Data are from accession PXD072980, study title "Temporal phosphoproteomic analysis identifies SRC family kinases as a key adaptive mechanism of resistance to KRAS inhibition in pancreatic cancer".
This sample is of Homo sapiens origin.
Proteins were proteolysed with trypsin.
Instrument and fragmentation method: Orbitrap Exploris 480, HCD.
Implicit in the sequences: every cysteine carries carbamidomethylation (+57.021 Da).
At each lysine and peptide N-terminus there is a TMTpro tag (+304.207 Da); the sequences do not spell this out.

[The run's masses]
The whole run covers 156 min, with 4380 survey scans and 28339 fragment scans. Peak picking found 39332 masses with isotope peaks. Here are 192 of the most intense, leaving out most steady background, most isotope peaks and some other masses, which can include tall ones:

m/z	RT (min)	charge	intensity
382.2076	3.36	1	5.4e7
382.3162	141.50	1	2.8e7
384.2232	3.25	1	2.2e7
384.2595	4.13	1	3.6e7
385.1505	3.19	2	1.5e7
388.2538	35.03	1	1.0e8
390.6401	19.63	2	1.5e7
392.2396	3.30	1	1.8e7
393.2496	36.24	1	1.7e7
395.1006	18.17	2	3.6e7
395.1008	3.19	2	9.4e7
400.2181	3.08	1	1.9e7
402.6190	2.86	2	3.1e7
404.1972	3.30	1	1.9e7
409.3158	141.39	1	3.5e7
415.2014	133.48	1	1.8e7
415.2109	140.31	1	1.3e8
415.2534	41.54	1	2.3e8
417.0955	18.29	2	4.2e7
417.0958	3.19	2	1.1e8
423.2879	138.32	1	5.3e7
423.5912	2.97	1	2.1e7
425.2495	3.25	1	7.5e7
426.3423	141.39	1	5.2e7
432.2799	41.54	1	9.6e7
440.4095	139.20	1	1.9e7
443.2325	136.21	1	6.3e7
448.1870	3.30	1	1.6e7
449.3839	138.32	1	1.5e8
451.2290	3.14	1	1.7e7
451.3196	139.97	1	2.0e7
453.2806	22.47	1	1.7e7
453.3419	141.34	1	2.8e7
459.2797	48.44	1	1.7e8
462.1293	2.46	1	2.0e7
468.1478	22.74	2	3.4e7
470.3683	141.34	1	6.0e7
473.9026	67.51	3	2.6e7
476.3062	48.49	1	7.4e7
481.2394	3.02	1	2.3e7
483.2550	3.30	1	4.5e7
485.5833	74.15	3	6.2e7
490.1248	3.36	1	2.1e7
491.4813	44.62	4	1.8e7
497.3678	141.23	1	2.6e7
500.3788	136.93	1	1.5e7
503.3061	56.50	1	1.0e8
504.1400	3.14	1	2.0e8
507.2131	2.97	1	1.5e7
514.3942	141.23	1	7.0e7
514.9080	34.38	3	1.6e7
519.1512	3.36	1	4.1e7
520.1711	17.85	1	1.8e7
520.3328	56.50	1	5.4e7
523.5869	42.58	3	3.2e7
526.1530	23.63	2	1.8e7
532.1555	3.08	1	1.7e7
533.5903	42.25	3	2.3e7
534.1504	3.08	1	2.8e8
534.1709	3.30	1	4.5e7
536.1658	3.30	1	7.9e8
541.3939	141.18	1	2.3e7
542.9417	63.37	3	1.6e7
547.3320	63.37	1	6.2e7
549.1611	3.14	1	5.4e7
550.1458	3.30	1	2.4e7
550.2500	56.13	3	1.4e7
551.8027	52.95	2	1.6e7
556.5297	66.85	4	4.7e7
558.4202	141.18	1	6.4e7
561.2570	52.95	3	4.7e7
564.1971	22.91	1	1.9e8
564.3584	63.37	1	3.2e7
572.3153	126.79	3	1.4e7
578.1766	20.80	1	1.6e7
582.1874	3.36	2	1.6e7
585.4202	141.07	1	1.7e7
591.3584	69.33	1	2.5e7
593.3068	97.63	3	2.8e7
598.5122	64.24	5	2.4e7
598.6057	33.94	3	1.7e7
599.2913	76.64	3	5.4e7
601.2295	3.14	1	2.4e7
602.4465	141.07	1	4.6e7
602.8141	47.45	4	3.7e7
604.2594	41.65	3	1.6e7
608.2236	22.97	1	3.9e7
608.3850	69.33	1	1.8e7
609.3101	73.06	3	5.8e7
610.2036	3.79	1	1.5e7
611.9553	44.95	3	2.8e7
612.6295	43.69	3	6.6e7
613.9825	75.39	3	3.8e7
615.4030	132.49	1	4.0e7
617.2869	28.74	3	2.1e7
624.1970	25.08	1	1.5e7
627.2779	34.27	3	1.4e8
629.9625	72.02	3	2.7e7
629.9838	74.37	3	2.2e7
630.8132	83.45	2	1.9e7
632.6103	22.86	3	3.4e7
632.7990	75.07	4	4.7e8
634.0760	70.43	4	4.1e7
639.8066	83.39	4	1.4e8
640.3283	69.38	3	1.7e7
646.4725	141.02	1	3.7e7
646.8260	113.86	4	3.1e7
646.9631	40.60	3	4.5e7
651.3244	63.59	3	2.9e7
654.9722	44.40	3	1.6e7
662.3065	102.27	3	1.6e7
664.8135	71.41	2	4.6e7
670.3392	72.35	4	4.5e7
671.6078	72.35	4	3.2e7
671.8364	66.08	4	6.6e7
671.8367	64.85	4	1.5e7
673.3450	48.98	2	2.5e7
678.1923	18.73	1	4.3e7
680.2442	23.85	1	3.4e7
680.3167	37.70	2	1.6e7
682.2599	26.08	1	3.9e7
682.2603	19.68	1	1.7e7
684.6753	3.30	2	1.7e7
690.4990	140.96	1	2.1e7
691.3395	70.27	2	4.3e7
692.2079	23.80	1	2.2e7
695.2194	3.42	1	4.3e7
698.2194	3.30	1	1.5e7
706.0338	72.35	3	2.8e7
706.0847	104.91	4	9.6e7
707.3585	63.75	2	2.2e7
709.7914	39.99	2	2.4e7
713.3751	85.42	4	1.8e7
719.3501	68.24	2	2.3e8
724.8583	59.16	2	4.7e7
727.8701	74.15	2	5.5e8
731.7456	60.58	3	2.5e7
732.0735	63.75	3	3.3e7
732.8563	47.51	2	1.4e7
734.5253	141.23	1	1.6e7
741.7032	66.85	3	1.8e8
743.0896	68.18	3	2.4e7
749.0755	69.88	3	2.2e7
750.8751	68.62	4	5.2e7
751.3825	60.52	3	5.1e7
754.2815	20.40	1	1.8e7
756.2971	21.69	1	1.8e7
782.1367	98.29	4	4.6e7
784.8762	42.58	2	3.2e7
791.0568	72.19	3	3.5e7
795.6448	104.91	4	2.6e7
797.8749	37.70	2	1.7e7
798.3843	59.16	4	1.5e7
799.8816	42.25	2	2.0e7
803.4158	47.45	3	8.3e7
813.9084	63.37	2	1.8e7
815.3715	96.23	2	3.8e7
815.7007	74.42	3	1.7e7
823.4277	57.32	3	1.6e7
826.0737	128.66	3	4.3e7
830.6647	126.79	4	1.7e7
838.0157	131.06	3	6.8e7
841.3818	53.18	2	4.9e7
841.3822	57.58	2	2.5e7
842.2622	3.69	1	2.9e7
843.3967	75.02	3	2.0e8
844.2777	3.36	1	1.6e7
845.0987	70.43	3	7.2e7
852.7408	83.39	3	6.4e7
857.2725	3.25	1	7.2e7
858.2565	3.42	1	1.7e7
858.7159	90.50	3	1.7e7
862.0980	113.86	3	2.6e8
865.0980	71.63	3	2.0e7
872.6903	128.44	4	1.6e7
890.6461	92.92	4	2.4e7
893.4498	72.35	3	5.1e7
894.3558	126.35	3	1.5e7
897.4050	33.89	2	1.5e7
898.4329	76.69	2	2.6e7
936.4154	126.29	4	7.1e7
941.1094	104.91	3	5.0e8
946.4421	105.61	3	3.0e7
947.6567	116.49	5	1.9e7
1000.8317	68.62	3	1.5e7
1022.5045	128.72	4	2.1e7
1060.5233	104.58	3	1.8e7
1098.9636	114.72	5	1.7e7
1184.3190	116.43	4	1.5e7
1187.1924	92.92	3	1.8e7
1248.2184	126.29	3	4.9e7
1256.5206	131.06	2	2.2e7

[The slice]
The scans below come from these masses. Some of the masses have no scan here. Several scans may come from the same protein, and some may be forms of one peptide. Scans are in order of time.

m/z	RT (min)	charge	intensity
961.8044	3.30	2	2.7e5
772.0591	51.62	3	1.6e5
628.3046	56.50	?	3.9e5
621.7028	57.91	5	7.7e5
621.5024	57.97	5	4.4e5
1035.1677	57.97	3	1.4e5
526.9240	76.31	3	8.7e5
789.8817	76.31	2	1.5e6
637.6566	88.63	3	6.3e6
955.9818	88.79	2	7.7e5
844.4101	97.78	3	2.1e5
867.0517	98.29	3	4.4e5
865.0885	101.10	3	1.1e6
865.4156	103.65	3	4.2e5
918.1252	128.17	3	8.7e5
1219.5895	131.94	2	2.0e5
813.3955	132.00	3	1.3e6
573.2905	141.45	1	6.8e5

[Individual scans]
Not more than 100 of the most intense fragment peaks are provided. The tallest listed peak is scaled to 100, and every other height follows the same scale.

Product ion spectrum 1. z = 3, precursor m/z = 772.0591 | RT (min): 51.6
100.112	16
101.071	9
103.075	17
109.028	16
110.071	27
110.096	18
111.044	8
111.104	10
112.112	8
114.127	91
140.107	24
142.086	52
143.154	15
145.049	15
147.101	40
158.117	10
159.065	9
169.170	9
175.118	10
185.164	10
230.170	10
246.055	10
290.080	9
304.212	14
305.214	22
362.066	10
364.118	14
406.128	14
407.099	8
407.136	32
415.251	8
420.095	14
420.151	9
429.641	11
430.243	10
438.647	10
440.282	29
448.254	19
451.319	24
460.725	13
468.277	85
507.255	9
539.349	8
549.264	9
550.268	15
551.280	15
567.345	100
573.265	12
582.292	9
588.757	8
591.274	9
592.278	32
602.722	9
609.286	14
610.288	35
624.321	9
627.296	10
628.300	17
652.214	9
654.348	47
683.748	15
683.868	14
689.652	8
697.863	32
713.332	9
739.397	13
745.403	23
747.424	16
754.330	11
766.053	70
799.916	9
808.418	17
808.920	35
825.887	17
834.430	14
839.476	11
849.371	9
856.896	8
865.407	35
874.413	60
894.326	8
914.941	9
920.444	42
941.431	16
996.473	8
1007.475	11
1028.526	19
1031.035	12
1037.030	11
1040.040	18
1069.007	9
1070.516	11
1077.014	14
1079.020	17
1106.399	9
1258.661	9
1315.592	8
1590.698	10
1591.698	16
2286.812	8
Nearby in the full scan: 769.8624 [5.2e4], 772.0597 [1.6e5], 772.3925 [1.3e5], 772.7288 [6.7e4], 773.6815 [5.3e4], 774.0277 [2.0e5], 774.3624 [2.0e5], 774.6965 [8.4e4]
Assignments: 305.214 -> tag ion, 440.282 -> a1+, 451.319 -> y1+, 460.725 -> y4++, 468.277 -> b1+, 539.349 -> a2+, 567.345 -> b2+, 582.292 -> y6++, 654.348 -> b9++, 697.863 -> b10++, 739.397 -> precursor-H3PO4+++, 766.053 -> precursor-H2O+++, 825.887 -> y11++, 865.407 -> y12-H2O++, 874.413 -> y12++, 914.941 -> y13-H2O++, 920.444 -> y4+, 1007.475 -> y5+
ID: YVPPSSTDRSPY[Phospho]EK
P(correct): 99%
Alternative assignments: none
From: Mucin-1 (MUC1, P15941)

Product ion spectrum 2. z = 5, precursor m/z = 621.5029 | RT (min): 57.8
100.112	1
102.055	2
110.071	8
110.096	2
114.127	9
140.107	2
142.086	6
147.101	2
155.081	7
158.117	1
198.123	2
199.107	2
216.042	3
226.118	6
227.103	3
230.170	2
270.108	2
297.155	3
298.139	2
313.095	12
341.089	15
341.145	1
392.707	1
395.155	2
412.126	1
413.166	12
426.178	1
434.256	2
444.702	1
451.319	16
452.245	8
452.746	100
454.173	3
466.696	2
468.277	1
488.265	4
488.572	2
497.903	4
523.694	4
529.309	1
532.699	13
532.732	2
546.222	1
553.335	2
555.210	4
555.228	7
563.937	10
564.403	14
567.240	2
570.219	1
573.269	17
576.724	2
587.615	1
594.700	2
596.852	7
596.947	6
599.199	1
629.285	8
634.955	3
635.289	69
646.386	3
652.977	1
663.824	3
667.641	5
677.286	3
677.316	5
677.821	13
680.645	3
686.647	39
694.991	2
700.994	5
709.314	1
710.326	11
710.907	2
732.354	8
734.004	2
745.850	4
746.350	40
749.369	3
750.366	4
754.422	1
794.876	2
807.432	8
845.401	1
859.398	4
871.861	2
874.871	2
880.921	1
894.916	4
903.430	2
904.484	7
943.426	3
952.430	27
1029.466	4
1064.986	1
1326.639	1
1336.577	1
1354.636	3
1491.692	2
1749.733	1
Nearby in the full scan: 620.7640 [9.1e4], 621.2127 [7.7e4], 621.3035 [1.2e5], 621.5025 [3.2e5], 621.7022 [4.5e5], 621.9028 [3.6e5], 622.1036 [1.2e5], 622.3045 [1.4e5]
Assignments: 102.055 -> imm(E), 110.071 -> imm(H), 155.081 -> int(PG), 199.107 -> int(PE-CO), 216.042 -> imm(Y(ph)), 226.118 -> int(PGA), 227.103 -> int(PE), 270.108 -> int(DPG), 297.155 -> int(PGAA), 298.139 -> int(PEA), 313.095 -> int(PY[Phospho]-CO), 341.089 -> int(PY[Phospho]), 341.145 -> int(ADPG), 392.707 -> b3++, 412.126 -> int(APY[Phospho]), 413.166 -> int(PEAD), 451.319 -> y1+, 452.746 -> y4++, 454.173 -> int(PY[Phospho]L), 468.277 -> b1+, 488.265 -> y5++, 497.903 -> b9+++, 564.403 -> y2+, 567.240 -> int(PEADPG), 573.269 -> b11+++, 596.947 -> b12+++, 635.289 -> b13+++, 667.641 -> b14+++, 677.821 -> b8++, 686.647 -> b15+++, 710.326 -> b16+++, 734.004 -> b17+++, 746.350 -> b9++, 749.369 -> y11-H2O++, 794.876 -> b10++, 807.432 -> y3+, 859.398 -> b11++, 894.916 -> b12++, 904.484 -> y4+, 943.426 -> b13-H2O++, 952.430 -> b13++, 1029.466 -> b15++, 1064.986 -> b16++, 1326.639 -> a8+, 1354.636 -> b8+, 1491.692 -> b9+
ID: YCRPESQEHPEADPGAAPY[Phospho]LK
P(correct): 99%
Alternative assignments: none
From: Isoform Del-701 of Signal transducer and activator of transcription 3 (STAT3, P40763-2)

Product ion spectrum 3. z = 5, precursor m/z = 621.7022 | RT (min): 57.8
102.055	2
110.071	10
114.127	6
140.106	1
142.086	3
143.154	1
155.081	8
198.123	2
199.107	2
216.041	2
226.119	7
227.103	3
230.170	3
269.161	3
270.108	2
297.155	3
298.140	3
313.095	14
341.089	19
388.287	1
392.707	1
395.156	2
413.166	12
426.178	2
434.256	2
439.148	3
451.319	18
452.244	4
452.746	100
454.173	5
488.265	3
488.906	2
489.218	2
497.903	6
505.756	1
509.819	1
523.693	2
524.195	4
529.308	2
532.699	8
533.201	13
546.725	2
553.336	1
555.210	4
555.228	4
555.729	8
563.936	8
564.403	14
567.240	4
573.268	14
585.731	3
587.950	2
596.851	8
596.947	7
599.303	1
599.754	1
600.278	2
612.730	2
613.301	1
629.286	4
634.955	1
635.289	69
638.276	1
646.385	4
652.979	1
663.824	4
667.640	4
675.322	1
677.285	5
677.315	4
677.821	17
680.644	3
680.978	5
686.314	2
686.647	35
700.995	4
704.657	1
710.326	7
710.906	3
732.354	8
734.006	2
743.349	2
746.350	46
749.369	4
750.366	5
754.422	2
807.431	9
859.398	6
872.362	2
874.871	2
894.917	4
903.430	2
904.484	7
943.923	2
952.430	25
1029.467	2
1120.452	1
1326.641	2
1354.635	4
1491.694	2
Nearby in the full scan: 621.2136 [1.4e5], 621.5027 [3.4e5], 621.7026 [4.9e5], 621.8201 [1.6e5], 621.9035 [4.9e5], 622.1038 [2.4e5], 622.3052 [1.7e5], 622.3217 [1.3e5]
Assignments: 102.055 -> imm(E), 110.071 -> imm(H), 155.081 -> int(PG), 199.107 -> int(PE-CO), 216.041 -> imm(Y(ph)), 226.119 -> int(PGA), 227.103 -> int(PE), 270.108 -> int(DPG), 297.155 -> int(PGAA), 298.140 -> int(PEA), 313.095 -> int(PY[Phospho]-CO), 341.089 -> int(PY[Phospho]), 392.707 -> b3++, 413.166 -> int(PEAD), 451.319 -> y1+, 452.746 -> y4++, 454.173 -> int(PY[Phospho]L), 488.265 -> y5++, 497.903 -> b9+++, 505.756 -> b5++, 564.403 -> y2+, 567.240 -> int(PEADPG), 573.268 -> b11+++, 596.947 -> b12+++, 613.301 -> b7++, 635.289 -> b13+++, 667.640 -> b14+++, 677.821 -> b8++, 686.647 -> b15+++, 710.326 -> b16+++, 734.006 -> b17+++, 746.350 -> b9++, 749.369 -> y11-H2O++, 807.431 -> y3+, 859.398 -> b11++, 894.917 -> b12++, 904.484 -> y4+, 943.923 -> b13-NH3++, 952.430 -> b13++, 1029.467 -> b15++, 1326.641 -> a8+, 1354.635 -> b8+, 1491.694 -> b9+
ID: YCRPESQEHPEADPGAAPY[Phospho]LK as its M+1 isotope
P(correct): 99%
Alternative assignments: none
From: Isoform Del-701 of Signal transducer and activator of transcription 3 (STAT3, P40763-2)

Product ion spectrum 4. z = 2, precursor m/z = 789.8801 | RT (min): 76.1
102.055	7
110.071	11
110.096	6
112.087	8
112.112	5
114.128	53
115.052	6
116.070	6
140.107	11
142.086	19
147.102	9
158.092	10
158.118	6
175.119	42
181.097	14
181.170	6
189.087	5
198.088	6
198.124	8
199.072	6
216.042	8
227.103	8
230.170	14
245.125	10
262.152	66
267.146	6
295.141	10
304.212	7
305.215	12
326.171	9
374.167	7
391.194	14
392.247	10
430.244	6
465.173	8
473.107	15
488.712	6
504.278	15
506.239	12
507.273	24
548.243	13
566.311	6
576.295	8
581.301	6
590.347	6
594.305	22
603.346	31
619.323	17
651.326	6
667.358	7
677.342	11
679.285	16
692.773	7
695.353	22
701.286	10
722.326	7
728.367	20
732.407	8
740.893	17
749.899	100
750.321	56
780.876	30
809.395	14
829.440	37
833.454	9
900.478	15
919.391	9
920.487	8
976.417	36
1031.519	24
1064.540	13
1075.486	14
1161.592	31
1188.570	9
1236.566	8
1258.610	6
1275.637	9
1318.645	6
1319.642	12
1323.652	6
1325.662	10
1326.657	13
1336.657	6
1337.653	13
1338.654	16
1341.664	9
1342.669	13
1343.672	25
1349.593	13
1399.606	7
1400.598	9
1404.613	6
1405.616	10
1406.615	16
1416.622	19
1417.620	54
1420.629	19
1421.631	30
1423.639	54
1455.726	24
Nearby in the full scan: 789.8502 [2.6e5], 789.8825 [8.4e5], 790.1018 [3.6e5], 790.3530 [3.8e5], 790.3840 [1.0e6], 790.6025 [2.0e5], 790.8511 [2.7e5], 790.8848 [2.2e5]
Assignments: 102.055 -> imm(E), 112.087 -> imm(R-NH3), 158.092 -> y1-NH3+, 175.119 -> y1+, 216.042 -> imm(Y(ph)), 245.125 -> y2-NH3+, 262.152 -> y2+, 305.215 -> tag ion, 326.171 -> int(PEV), 374.167 -> y3-NH3+, 391.194 -> y3+, 504.278 -> y4+, 548.243 -> b1+, 603.346 -> y5+, 679.285 -> b2+, 722.326 -> a3+, 740.893 -> precursor-H3PO4++, 750.321 -> b3+, 780.876 -> precursor-H2O++, 829.440 -> y7+, 900.478 -> y8+, 976.417 -> b5+, 1031.519 -> y9+, 1075.486 -> b6+, 1188.570 -> b7+
ID: Y[Phospho]MAPEVLESR
P(correct): 99%
Alternative assignments: none
From: TGF-beta receptor type-2 (TGFBR2, P37173)

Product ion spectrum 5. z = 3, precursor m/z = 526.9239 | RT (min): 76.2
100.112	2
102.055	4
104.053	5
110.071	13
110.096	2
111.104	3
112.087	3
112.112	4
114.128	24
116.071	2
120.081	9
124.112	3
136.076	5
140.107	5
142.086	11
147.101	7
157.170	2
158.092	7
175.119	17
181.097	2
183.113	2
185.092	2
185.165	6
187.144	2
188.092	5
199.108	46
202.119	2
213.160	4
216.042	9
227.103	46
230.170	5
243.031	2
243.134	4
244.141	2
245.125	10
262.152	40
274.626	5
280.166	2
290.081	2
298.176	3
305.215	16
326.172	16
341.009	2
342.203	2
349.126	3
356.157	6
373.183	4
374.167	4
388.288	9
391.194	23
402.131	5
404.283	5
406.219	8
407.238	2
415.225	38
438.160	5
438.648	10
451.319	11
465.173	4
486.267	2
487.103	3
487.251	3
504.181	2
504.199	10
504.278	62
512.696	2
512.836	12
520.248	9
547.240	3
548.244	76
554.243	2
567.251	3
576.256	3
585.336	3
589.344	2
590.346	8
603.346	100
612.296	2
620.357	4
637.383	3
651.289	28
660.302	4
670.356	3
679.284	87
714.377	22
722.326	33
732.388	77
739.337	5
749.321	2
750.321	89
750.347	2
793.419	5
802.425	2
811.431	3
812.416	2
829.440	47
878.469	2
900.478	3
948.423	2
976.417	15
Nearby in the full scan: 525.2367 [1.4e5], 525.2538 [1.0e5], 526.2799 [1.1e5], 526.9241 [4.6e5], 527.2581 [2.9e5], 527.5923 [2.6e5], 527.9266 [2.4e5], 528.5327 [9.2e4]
Same neutral mass as scan 4, in a different charge state and at about the same time. Recurring here: that scan's b5+, y1+, y2+, y3+, y4+, y5+, y7+ and y8+.
Assignments: 102.055 -> imm(E), 104.053 -> imm(M), 112.087 -> imm(R-NH3), 136.076 -> imm(Y), 158.092 -> y1-NH3+, 175.119 -> y1+, 185.165 -> int(VL-CO), 199.108 -> int(PE-CO), 213.160 -> int(VL), 216.042 -> imm(Y(ph)), 227.103 -> int(PE), 243.134 -> int(LE), 244.141 -> y2-H2O+, 245.125 -> y2-NH3+, 262.152 -> y2+, 305.215 -> tag ion, 326.172 -> int(PEV), 342.203 -> int(EVL), 373.183 -> y3-H2O+, 374.167 -> y3-NH3+, 391.194 -> y3+, 406.219 -> y7-H2O++, 415.225 -> y7++, 486.267 -> y4-H2O+, 487.251 -> y4-NH3+, 504.278 -> y4+, 520.248 -> a1+, 548.244 -> b1+, 585.336 -> y5-H2O+, 603.346 -> y5+, 651.289 -> a2+, 679.284 -> b2+, 714.377 -> y6-H2O+, 722.326 -> a3+, 732.388 -> y6+, 750.321 -> b3+, 811.431 -> y7-H2O+, 812.416 -> y7-NH3+, 829.440 -> y7+, 900.478 -> y8+, 948.423 -> a5+, 976.417 -> b5+
ID: Y[Phospho]MAPEVLESR
P(correct): 99%
Alternative assignments: none
From: TGF-beta receptor type-2 (TGFBR2, P37173)

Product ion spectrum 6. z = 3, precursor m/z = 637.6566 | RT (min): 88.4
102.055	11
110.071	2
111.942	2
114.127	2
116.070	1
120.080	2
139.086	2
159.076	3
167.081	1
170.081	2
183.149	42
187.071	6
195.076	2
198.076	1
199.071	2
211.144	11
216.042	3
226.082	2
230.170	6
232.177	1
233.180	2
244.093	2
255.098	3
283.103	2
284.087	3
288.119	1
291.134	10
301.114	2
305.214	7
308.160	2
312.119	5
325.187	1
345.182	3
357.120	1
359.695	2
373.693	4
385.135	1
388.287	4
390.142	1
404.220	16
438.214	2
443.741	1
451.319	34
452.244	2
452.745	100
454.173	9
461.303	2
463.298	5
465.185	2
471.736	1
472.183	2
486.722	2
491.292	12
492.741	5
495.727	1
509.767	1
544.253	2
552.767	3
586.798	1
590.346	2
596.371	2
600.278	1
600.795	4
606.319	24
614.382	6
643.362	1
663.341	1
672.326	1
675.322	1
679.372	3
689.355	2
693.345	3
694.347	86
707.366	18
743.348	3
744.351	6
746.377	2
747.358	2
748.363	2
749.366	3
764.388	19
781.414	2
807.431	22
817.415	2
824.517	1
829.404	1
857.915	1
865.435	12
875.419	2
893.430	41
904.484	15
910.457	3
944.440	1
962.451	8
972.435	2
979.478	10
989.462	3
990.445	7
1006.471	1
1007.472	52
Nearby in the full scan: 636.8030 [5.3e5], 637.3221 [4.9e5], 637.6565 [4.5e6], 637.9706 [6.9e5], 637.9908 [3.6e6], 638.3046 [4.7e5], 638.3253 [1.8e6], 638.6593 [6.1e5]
Assignments: 102.055 -> imm(E), 159.076 -> int(TG), 183.149 -> int(PI-CO), 187.071 -> int(GE), 211.144 -> int(PI), 216.042 -> imm(Y(ph)), 226.082 -> int(EN-H2O), 244.093 -> int(EN), 283.103 -> int(GEN-H2O), 288.119 -> int(TGE), 301.114 -> int(GEN), 305.214 -> tag ion, 325.187 -> int(NPI), 357.120 -> int(IY[Phospho]), 404.220 -> y3++, 451.319 -> y1+, 452.745 -> y4++, 454.173 -> int(PIY[Phospho]), 463.298 -> a1+, 491.292 -> b1+, 509.767 -> y5++, 606.319 -> b2+, 679.372 -> a3+, 689.355 -> b3-H2O+, 694.347 -> y2+, 707.366 -> b3+, 746.377 -> b4-H2O+, 764.388 -> b4+, 807.431 -> y3+, 865.435 -> a5+, 875.419 -> b5-H2O+, 893.430 -> b5+, 904.484 -> y4+, 979.478 -> a6+, 989.462 -> b6-H2O+, 990.445 -> b6-NH3+, 1007.472 -> b6+
ID: WDTGENPIY[Phospho]K
P(correct): 99%
Alternative assignments: none
From: Integrin beta-1 (ITGB1, P05556)

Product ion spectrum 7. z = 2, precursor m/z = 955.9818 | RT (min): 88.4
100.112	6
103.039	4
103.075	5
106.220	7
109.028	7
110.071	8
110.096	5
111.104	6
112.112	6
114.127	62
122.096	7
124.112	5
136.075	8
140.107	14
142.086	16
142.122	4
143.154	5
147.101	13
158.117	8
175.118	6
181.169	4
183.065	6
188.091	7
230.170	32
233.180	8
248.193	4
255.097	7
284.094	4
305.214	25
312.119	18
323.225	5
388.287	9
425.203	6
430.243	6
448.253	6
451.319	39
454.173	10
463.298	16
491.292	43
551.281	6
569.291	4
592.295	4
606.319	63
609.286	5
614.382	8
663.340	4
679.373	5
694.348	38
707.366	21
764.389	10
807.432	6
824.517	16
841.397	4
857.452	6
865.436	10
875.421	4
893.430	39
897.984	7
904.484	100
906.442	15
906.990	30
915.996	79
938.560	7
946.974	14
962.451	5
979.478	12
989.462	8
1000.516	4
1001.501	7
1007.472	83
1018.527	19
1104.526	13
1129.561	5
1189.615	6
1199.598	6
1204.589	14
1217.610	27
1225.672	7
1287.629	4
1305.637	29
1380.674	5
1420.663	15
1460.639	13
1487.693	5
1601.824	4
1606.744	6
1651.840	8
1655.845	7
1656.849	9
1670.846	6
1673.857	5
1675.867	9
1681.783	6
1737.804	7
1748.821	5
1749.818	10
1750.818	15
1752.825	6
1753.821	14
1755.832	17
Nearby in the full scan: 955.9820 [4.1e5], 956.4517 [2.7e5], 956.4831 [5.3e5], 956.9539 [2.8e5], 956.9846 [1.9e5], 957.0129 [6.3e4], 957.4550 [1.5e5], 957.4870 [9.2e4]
The same neutral mass as scan 6, in a different charge state and at about the same time. Shared peaks include that scan's b3+, b4+, b5+, b6+, y1+, y2+, y3+ and y4+.
Assignments: 136.075 -> imm(Y), 305.214 -> tag ion, 451.319 -> y1+, 454.173 -> int(PIY[Phospho]), 463.298 -> a1+, 491.292 -> b1+, 606.319 -> b2+, 679.373 -> a3+, 694.348 -> y2+, 707.366 -> b3+, 764.389 -> b4+, 807.432 -> y3+, 865.436 -> a5+, 875.421 -> b5-H2O+, 893.430 -> b5+, 904.484 -> y4+, 906.990 -> precursor-H3PO4++, 946.974 -> precursor-H2O++, 979.478 -> a6+, 989.462 -> b6-H2O+, 1001.501 -> y5-NH3+, 1007.472 -> b6+, 1018.527 -> y5+, 1104.526 -> b7+, 1129.561 -> y6-H2O+, 1189.615 -> a8+, 1199.598 -> b8-H2O+, 1204.589 -> y7+, 1217.610 -> b8+, 1287.629 -> y8-H2O+, 1305.637 -> y8+, 1420.663 -> y9+, 1460.639 -> b9+
ID: WDTGENPIY[Phospho]K
P(correct): 99%
Alternative assignments: none
From: Integrin beta-1 (ITGB1, P05556)

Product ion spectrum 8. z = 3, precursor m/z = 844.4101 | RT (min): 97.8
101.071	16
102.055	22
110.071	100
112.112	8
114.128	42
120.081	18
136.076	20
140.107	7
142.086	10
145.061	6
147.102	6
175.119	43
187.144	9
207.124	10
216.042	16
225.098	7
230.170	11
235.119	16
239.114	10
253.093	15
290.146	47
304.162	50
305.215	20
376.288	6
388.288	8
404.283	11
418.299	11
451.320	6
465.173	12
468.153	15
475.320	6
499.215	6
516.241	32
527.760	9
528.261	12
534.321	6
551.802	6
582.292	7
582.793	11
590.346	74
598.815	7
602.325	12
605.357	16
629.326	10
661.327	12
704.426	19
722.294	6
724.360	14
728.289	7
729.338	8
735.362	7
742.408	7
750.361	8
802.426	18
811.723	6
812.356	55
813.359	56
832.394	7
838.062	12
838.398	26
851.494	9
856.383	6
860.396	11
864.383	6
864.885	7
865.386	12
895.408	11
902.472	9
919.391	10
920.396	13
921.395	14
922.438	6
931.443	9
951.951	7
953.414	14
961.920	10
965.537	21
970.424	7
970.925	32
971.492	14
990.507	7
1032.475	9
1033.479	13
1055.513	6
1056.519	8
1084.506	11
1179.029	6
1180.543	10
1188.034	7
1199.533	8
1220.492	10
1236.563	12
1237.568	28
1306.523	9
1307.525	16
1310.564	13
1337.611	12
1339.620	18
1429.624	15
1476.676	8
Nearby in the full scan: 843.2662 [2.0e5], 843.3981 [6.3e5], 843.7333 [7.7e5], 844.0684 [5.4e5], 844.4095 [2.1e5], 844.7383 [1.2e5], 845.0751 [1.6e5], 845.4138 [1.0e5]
Assignments: 101.071 -> imm(Q), 102.055 -> imm(E), 110.071 -> imm(H), 120.081 -> imm(F), 136.076 -> imm(Y), 175.119 -> y1+, 216.042 -> imm(Y(ph)), 304.162 -> y2+, 305.215 -> tag ion, 499.215 -> y4-NH3+, 516.241 -> y4+, 534.321 -> b2+, 551.802 -> b7++, 602.325 -> b8++, 605.357 -> b3+, 629.326 -> y5+, 704.426 -> b4+, 724.360 -> b10++, 742.408 -> y6+, 838.398 -> precursor-H2O+++, 851.494 -> b5+, 895.408 -> b12++, 951.951 -> b13++, 965.537 -> b6+, 1084.506 -> y8+, 1199.533 -> y9+, 1310.564 -> y10-H2O+, 1429.624 -> y11+
ID: TQAVFNHTEDY[Phospho]VLLPDER
P(correct): 99%
Alternative assignments: none
From: Cleavage stimulation factor subunit 1 (CSTF1, Q05048)

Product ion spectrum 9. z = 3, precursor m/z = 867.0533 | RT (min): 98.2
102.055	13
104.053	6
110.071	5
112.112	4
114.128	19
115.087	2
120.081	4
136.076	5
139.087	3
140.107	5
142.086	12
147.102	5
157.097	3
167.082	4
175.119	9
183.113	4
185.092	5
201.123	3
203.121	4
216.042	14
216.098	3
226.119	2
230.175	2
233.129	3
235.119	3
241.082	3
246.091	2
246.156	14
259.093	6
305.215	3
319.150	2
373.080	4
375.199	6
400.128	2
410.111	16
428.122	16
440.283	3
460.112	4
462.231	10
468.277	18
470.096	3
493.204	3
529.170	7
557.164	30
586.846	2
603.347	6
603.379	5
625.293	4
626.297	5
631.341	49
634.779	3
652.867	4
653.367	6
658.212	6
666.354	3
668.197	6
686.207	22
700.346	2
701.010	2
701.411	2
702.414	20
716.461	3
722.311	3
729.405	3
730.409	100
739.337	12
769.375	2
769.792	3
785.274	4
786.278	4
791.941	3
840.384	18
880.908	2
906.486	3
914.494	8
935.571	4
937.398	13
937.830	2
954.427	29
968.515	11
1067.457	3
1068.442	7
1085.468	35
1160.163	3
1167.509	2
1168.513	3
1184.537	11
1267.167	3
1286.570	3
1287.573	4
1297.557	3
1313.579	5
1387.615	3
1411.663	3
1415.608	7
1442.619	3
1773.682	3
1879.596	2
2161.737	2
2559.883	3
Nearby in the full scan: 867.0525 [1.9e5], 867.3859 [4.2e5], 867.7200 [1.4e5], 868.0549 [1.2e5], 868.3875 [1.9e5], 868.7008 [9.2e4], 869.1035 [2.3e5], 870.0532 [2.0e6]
Assignments: 102.055 -> imm(E), 104.053 -> imm(M), 136.076 -> imm(Y), 157.097 -> int(PS-CO), 167.082 -> int(PS-H2O), 175.119 -> y1+, 185.092 -> int(PS), 216.042 -> imm(Y(ph)), 216.098 -> int(NT), 241.082 -> int(EE-H2O), 246.091 -> int(MN), 246.156 -> y2+, 259.093 -> int(EE), 305.215 -> tag ion, 373.080 -> int(Y[Phospho]E), 375.199 -> y3+, 410.111 -> int(PSY[Phospho]-H2O), 428.122 -> int(PSY[Phospho]), 440.283 -> a1+, 460.112 -> int(SY[Phospho]E), 462.231 -> y4+, 468.277 -> b1+, 493.204 -> int(NTNY), 557.164 -> int(PSY[Phospho]E), 603.347 -> a2+, 625.293 -> y5+, 631.341 -> b2+, 686.207 -> int(PSY[Phospho]EE), 702.414 -> a3+, 722.311 -> y6-NH3+, 730.409 -> b3+, 739.337 -> y6+, 785.274 -> int(PSY[Phospho]EEV), 786.278 -> int(PSY[Phospho]EEV) M+1, 840.384 -> y7+, 914.494 -> b5+, 937.398 -> y8-NH3+, 954.427 -> y8+, 1067.457 -> y9-H2O+, 1068.442 -> y9-NH3+, 1085.468 -> y9+, 1167.509 -> y10-NH3+, 1168.513 -> y10-NH3+ M+1, 1184.537 -> y10+, 1286.570 -> b7+, 1313.579 -> y11+, 1387.615 -> a8+, 1415.608 -> b8+, 1442.619 -> y12+
ID: YYVPSY[Phospho]EEVMNTNYSEAR
P(correct): 99%
Alternative assignments: none
From: Transmembrane protein 51 (TMEM51, Q9NW97)

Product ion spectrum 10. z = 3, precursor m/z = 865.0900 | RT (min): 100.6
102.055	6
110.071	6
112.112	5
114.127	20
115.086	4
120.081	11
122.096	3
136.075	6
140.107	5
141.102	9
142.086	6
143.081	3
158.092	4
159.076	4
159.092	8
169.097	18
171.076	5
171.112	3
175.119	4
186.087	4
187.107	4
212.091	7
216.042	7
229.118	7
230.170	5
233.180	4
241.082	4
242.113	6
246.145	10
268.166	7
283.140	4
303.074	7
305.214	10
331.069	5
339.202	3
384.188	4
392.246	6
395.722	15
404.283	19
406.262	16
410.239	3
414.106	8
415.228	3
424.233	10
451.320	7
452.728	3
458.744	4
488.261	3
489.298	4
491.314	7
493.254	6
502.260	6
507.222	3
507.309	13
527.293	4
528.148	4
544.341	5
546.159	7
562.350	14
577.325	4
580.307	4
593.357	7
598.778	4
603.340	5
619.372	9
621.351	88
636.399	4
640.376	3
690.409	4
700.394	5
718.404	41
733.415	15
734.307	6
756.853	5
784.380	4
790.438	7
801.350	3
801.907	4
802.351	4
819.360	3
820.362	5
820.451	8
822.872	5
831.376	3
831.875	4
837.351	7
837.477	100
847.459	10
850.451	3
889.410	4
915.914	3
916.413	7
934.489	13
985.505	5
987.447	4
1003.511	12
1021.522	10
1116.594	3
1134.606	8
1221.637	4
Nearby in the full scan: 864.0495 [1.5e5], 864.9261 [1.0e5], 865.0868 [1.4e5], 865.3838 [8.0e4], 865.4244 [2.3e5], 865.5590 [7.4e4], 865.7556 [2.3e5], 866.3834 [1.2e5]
Assignments: 136.075 -> imm(Y), 216.042 -> imm(Y(ph)), 229.118 -> y2-NH3+, 246.145 -> y2+, 305.214 -> tag ion, 404.283 -> b1+, 491.314 -> b2+, 544.341 -> b3-H2O+, 562.350 -> b3+, 619.372 -> b4+, 733.415 -> b5+, 790.438 -> b6+, 847.459 -> b7+, 934.489 -> b8+, 1003.511 -> b9-H2O+, 1021.522 -> b9+, 1116.594 -> b10-H2O+, 1134.606 -> b10+, 1221.637 -> b11+
ID: VSAGNGGSSLSY[Phospho]TNPAVAATSANL
P(correct): 55%
Alternative assignments: VSAGNGGSSLSYTNPAVAAT[Phospho]SANL (confidence 20%); VSAGNGGSSLSYTNPAVAATS[Phospho]ANL (confidence 15%); VSAGNGGSSLSYT[Phospho]NPAVAATSANL (confidence 10%)
From: Mucin-1 (MUC1, P15941)

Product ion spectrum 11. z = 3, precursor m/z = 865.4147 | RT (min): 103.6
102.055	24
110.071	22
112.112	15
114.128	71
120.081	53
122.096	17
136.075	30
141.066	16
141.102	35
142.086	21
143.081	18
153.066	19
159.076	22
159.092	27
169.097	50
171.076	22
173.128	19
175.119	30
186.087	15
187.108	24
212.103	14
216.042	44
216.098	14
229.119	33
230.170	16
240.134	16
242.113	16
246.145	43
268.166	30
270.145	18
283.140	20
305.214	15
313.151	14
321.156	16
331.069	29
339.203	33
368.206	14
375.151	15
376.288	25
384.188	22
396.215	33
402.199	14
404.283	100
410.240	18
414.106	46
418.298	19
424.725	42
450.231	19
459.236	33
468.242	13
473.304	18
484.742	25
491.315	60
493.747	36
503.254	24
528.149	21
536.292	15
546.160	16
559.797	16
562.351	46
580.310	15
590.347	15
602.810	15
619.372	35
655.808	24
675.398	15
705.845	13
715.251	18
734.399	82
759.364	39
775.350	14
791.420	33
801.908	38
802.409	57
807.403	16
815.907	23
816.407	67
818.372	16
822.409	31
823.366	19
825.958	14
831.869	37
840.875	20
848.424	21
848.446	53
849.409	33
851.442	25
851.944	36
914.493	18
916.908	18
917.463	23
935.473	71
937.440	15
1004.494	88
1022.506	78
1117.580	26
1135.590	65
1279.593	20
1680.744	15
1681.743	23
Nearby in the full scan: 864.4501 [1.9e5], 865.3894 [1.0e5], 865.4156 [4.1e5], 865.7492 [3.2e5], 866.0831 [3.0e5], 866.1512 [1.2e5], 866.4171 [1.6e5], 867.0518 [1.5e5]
Assignments: 136.075 -> imm(Y), 216.098 -> int(SAG), 229.119 -> y2-NH3+, 246.145 -> y2+, 268.166 -> int(PAV), 283.140 -> int(NPA), 305.214 -> tag ion, 313.151 -> int(TNP), 339.203 -> int(PAVA), 376.288 -> a1+, 384.188 -> int(TNPA), 404.283 -> b1+, 410.240 -> int(PAVAA), 473.304 -> b2-H2O+, 491.315 -> b2+, 562.351 -> b3+, 619.372 -> b4+, 734.399 -> b5+, 791.420 -> b6+, 848.446 -> b7+, 914.493 -> y10+, 917.463 -> b8-H3PO4+, 1004.494 -> b9-H3PO4+, 1117.580 -> b10-H3PO4+, 1680.744 -> b14+, 1681.743 -> b14+ M+1
ID: VSAGN[Deamidated]GGS[Phospho]SLSYTNPAVAATSANL
P(correct): 60%
Alternative assignments: none
From: Mucin-1 (MUC1, P15941), if the peptide is right

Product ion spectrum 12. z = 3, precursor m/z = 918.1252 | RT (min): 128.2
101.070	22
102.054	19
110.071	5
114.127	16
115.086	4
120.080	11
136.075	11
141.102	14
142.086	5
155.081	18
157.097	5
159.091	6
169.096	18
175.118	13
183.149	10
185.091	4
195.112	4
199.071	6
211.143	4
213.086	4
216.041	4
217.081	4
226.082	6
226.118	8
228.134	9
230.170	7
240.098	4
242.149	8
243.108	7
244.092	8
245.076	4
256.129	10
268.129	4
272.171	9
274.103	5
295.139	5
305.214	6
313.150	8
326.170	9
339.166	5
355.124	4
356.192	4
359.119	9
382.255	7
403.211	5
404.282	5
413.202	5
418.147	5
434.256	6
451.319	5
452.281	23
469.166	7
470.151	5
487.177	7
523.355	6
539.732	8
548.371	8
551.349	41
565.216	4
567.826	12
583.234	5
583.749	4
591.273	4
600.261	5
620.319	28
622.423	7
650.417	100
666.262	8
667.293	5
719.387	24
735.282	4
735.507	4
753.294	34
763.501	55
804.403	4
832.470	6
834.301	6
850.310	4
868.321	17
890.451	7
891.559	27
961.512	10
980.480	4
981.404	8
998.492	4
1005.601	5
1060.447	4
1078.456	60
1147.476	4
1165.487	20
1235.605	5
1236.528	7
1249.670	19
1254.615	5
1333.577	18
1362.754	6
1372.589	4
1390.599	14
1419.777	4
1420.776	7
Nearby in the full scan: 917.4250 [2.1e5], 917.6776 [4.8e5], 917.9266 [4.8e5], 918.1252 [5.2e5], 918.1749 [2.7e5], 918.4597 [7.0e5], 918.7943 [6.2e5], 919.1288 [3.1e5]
Assignments: 101.070 -> imm(Q), 102.054 -> imm(E), 120.080 -> imm(F), 136.075 -> imm(Y), 141.102 -> int(PA-CO), 155.081 -> int(GP), 157.097 -> int(SP-CO), 169.096 -> int(PA), 175.118 -> y1+, 183.149 -> int(PL-CO), 185.091 -> int(SP), 211.143 -> int(PL), 216.041 -> imm(Y(ph)), 217.081 -> int(ED-CO), 226.082 -> int(NE-H2O), 226.118 -> int(GPA), 242.149 -> int(IQ), 243.108 -> int(QN), 244.092 -> int(NE), 245.076 -> int(ED), 256.129 -> int(PAS), 305.214 -> tag ion, 313.150 -> int(GPAS), 326.170 -> int(PLD), 356.192 -> int(IQN), 359.119 -> int(NED), 413.202 -> int(SPLD), 418.147 -> y2+, 452.281 -> b1+, 487.177 -> int(QNED), 523.355 -> a2+, 539.732 -> y8++, 551.349 -> b2+, 565.216 -> y3+, 622.423 -> a3+, 650.417 -> b3+, 666.262 -> y4+, 667.293 -> y11++, 735.282 -> y5-H2O+, 735.507 -> a4+, 753.294 -> y5+, 763.501 -> b4+, 850.310 -> y6-H2O+, 868.321 -> y6+, 891.559 -> b5+, 981.404 -> y7+, 1005.601 -> b6+, 1060.447 -> y8-H2O+, 1078.456 -> y8+, 1147.476 -> y9-H2O+, 1165.487 -> y9+, 1236.528 -> y10+, 1249.670 -> b8+, 1333.577 -> y11+, 1362.754 -> b9+, 1372.589 -> y12-H2O+, 1390.599 -> y12+, 1419.777 -> b10+, 1420.776 -> b10+ M+1
ID: FVVIQNEDLGPASPLDSTFY[Phospho]R
P(correct): 99%
Alternative assignments: none
From: Receptor tyrosine-protein kinase erbB-2 (ERBB2, P04626)

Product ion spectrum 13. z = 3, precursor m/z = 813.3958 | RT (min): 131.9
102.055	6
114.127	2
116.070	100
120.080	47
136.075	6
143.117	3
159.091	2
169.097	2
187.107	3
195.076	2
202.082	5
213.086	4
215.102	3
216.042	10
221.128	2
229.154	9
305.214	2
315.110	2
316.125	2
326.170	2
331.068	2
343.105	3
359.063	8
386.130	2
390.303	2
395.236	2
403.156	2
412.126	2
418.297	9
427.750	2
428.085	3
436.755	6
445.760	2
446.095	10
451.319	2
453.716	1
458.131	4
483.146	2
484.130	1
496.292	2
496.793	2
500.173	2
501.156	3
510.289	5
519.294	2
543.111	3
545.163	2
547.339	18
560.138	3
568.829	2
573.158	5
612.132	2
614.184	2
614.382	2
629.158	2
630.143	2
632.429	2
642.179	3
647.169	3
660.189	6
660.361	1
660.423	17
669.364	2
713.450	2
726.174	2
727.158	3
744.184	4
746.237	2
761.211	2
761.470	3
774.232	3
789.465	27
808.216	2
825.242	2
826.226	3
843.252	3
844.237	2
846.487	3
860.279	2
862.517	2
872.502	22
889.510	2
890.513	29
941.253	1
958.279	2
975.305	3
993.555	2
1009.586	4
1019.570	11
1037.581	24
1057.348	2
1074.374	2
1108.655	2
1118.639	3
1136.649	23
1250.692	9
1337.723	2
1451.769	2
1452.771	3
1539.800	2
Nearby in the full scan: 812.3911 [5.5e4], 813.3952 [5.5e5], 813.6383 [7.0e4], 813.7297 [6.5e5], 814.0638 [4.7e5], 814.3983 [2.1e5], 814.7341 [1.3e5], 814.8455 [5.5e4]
Assignments: 102.055 -> imm(E), 116.070 -> y1+, 120.080 -> imm(F), 136.075 -> imm(Y), 187.107 -> int(VD-CO), 202.082 -> int(NS), 215.102 -> int(VD), 216.042 -> imm(Y(ph)), 229.154 -> y2+, 305.214 -> tag ion, 315.110 -> int(Y[Phospho]V-CO), 316.125 -> int(NSN), 331.068 -> int(DY[Phospho]-CO), 343.105 -> int(Y[Phospho]V), 359.063 -> int(DY[Phospho]), 390.303 -> a1+, 403.156 -> int(NSNS), 418.297 -> b1+, 428.085 -> int(SDY[Phospho]-H2O), 446.095 -> int(SDY[Phospho]), 458.131 -> int(DY[Phospho]V), 545.163 -> int(SDY[Phospho]V), 547.339 -> b2+, 560.138 -> int(NSDY[Phospho]), 573.158 -> int(DY[Phospho]VD), 632.429 -> a3+, 660.423 -> b3+, 761.470 -> a4+, 789.465 -> b4+, 862.517 -> a5+, 872.502 -> b5-H2O+, 890.513 -> b5+, 1009.586 -> a6+, 1019.570 -> b6-H2O+, 1037.581 -> b6+, 1108.655 -> a7+, 1118.639 -> b7-H2O+, 1136.649 -> b7+, 1250.692 -> b8+, 1337.723 -> b9+, 1451.769 -> b10+, 1452.771 -> b10+ M+1
ID: LELETFVNSNSDY[Phospho]VDVLP
P(correct): 85%
Alternative assignments: LELETFVNSNS[Phospho]DYVDVLP (confidence 10%)
From: SH2 domain-containing protein 1B (SH2D1B, O14796)

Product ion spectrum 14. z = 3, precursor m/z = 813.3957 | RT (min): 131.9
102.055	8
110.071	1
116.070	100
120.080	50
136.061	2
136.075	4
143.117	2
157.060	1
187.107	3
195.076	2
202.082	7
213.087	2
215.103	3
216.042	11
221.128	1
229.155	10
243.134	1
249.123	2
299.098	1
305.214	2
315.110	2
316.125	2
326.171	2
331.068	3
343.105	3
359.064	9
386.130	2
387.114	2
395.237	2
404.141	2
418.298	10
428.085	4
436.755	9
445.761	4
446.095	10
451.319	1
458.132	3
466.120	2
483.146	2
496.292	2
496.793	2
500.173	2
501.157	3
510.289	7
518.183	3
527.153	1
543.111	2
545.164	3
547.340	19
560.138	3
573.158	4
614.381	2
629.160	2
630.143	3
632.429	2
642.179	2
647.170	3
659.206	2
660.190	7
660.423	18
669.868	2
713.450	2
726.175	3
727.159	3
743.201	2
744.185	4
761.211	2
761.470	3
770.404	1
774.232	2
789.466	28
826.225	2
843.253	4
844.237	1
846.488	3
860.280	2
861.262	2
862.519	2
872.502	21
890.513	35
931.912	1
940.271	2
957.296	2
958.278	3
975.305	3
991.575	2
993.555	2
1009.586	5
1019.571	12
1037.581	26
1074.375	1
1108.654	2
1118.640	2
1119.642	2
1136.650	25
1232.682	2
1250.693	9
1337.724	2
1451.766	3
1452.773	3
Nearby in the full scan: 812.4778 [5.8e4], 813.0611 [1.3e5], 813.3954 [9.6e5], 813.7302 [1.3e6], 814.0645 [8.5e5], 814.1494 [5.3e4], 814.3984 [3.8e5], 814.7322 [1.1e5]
Same precursor as scan 13 and at about the same time. The peaks in common include scan 13's b5+, b6+, b7+, b8+, b9+, b10+, y1+ and y2+.
Assignments: 102.055 -> imm(E), 116.070 -> y1+, 120.080 -> imm(F), 136.075 -> imm(Y), 187.107 -> int(VD-CO), 202.082 -> int(NS), 215.103 -> int(VD), 216.042 -> imm(Y(ph)), 221.128 -> int(TF-CO), 229.155 -> y2+, 243.134 -> int(EL), 249.123 -> int(TF), 305.214 -> tag ion, 315.110 -> int(Y[Phospho]V-CO), 316.125 -> int(NSN), 331.068 -> int(DY[Phospho]-CO), 343.105 -> int(Y[Phospho]V), 359.064 -> int(DY[Phospho]), 404.141 -> int(SNSD), 418.298 -> b1+, 428.085 -> int(SDY[Phospho]-H2O), 446.095 -> int(SDY[Phospho]), 458.132 -> int(DY[Phospho]V), 545.164 -> int(SDY[Phospho]V), 547.340 -> b2+, 560.138 -> int(NSDY[Phospho]), 573.158 -> int(DY[Phospho]VD), 632.429 -> a3+, 660.423 -> b3+, 761.470 -> a4+, 789.466 -> b4+, 862.519 -> a5+, 872.502 -> b5-H2O+, 890.513 -> b5+, 1009.586 -> a6+, 1019.571 -> b6-H2O+, 1037.581 -> b6+, 1108.654 -> a7+, 1118.640 -> b7-H2O+, 1119.642 -> b7-H2O+ M+1, 1136.650 -> b7+, 1232.682 -> b8-H2O+, 1250.693 -> b8+, 1337.724 -> b9+, 1451.766 -> b10+, 1452.773 -> b10+ M+1
ID: LELETFVNSNSDY[Phospho]VDVLP
P(correct): 80%
Alternative assignments: LELETFVNSNS[Phospho]DYVDVLP (confidence 15%)
From: SH2 domain-containing protein 1B (SH2D1B, O14796)

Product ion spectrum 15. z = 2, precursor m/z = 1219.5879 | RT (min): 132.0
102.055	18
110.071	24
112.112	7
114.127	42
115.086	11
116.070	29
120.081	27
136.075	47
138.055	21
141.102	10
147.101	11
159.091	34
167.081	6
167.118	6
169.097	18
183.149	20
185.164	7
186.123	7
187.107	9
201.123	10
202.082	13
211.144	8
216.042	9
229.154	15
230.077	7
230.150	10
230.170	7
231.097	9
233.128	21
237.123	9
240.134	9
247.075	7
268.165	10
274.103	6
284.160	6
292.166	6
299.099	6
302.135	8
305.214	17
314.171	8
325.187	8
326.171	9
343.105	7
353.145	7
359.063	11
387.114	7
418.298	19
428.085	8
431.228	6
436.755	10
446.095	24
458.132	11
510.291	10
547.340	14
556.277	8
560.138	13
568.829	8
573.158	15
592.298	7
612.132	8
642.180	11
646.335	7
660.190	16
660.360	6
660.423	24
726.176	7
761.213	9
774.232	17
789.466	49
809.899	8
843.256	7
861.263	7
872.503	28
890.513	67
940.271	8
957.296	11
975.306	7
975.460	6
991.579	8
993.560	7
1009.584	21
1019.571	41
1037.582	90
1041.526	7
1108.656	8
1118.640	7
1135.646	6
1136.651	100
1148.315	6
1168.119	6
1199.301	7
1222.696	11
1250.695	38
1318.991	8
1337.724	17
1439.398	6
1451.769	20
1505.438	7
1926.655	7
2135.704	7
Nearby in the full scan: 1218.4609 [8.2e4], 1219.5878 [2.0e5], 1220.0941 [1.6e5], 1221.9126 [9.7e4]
Same neutral mass as scan 13, in a different charge state and at about the same time. Shared peaks include that scan's b5+, b6+, b7+, b8+, b9+, b10+, y1+ and y2+.
Assignments: 102.055 -> imm(E), 116.070 -> y1+, 120.081 -> imm(F), 136.075 -> imm(Y), 202.082 -> int(NS), 211.144 -> y2-H2O+, 216.042 -> imm(Y(ph)), 229.154 -> y2+, 231.097 -> int(ET), 305.214 -> tag ion, 314.171 -> int(VDV), 343.105 -> int(Y[Phospho]V), 359.063 -> int(DY[Phospho]), 418.298 -> b1+, 428.085 -> int(SDY[Phospho]-H2O), 446.095 -> int(SDY[Phospho]), 458.132 -> int(DY[Phospho]V), 547.340 -> b2+, 560.138 -> int(NSDY[Phospho]), 573.158 -> int(DY[Phospho]VD), 660.423 -> b3+, 789.466 -> b4+, 872.503 -> b5-H2O+, 890.513 -> b5+, 1009.584 -> a6+, 1019.571 -> b6-H2O+, 1037.582 -> b6+, 1108.656 -> a7+, 1118.640 -> b7-H2O+, 1136.651 -> b7+, 1222.696 -> a8+, 1250.695 -> b8+, 1337.724 -> b9+, 1451.769 -> b10+
ID: LELETFVNSNSDY[Phospho]VDVLP
P(correct): 50%
Alternative assignments: LELETFVNSNS[Phospho]DYVDVLP (confidence 45%)
From: SH2 domain-containing protein 1B (SH2D1B, O14796)

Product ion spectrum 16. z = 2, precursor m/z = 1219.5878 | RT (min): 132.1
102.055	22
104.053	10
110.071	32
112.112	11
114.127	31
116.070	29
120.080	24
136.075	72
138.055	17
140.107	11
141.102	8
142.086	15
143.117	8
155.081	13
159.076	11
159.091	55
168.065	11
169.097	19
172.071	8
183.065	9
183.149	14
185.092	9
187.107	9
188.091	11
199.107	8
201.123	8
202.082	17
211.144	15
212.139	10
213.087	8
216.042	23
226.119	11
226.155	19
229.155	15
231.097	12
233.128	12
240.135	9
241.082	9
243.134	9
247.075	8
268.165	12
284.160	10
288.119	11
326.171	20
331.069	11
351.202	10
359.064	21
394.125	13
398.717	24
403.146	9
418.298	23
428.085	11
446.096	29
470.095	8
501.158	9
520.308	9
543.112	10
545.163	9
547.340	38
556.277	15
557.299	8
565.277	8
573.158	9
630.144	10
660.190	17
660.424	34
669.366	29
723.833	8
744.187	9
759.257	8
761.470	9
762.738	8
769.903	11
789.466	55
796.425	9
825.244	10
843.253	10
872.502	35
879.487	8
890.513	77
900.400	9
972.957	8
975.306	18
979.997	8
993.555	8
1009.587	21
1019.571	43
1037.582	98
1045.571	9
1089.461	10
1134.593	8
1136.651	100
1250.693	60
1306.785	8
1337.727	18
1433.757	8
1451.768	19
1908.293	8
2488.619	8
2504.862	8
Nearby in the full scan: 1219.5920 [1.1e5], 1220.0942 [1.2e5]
The same neutral mass as scan 13, at another charge and at about the same time. Shared peaks include that scan's b5+, b6+, b7+, b8+, b9+, b10+, y1+ and y2+.
Assignments: 102.055 -> imm(E), 116.070 -> y1+, 120.080 -> imm(F), 136.075 -> imm(Y), 202.082 -> int(NS), 211.144 -> y2-H2O+, 213.087 -> int(ET-H2O), 216.042 -> imm(Y(ph)), 229.155 -> y2+, 231.097 -> int(ET), 243.134 -> int(EL), 331.069 -> int(DY[Phospho]-CO), 359.064 -> int(DY[Phospho]), 418.298 -> b1+, 428.085 -> int(SDY[Phospho]-H2O), 446.096 -> int(SDY[Phospho]), 545.163 -> int(SDY[Phospho]V), 547.340 -> b2+, 573.158 -> int(DY[Phospho]VD), 660.424 -> b3+, 761.470 -> a4+, 789.466 -> b4+, 872.502 -> b5-H2O+, 890.513 -> b5+, 1009.587 -> a6+, 1019.571 -> b6-H2O+, 1037.582 -> b6+, 1136.651 -> b7+, 1250.693 -> b8+, 1337.727 -> b9+, 1433.757 -> b10-H2O+, 1451.768 -> b10+
ID: LELETFVNSNSDY[Phospho]VDVLP
P(correct): 95%
Alternative assignments: none
From: SH2 domain-containing protein 1B (SH2D1B, O14796)

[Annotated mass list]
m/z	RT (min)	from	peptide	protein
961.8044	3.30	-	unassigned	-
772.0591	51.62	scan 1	YVPPSSTDRSPY[Phospho]EK	MUC1
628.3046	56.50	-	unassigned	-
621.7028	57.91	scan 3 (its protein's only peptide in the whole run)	YCRPESQEHPEADPGAAPY[Phospho]LK as its M+1 isotope	STAT3 (rests on one peptide)
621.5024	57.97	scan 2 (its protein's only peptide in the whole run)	YCRPESQEHPEADPGAAPY[Phospho]LK	STAT3 (rests on one peptide)
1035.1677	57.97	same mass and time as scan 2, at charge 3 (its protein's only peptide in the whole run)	YCRPESQEHPEADPGAAPY[Phospho]LK	STAT3 (rests on one peptide)
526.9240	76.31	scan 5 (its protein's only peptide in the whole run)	Y[Phospho]MAPEVLESR	TGFBR2 (rests on one peptide)
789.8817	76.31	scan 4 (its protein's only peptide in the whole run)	Y[Phospho]MAPEVLESR	TGFBR2 (rests on one peptide)
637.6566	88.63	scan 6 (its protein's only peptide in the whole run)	WDTGENPIY[Phospho]K	ITGB1 (rests on one peptide)
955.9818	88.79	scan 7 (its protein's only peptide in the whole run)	WDTGENPIY[Phospho]K	ITGB1 (rests on one peptide)
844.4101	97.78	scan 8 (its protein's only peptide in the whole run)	TQAVFNHTEDY[Phospho]VLLPDER	CSTF1 (rests on one peptide)
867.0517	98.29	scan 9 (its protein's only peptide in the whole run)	YYVPSY[Phospho]EEVMNTNYSEAR	TMEM51 (rests on one peptide)
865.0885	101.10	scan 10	VSAGNGGSSLSY[Phospho]TNPAVAATSANL (site uncertain)	MUC1
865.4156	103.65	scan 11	VSAGN[Deamidated]GGS[Phospho]SLSYTNPAVAATSANL (uncertain)	MUC1, if the peptide is right
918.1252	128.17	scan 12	FVVIQNEDLGPASPLDSTFY[Phospho]R	ERBB2
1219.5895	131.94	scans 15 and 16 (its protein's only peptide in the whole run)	LELETFVNSNSDY[Phospho]VDVLP	SH2D1B (rests on one peptide)
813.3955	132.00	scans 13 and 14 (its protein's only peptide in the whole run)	LELETFVNSNSDY[Phospho]VDVLP (site uncertain)	SH2D1B (rests on one peptide)
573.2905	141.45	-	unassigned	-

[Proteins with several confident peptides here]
- Scans 1 and 10: 2 peptides of Mucin-1 (MUC1, P15941). These scans cover residues 1218-1255 of its 1255 residues. Scan 11 may belong here too.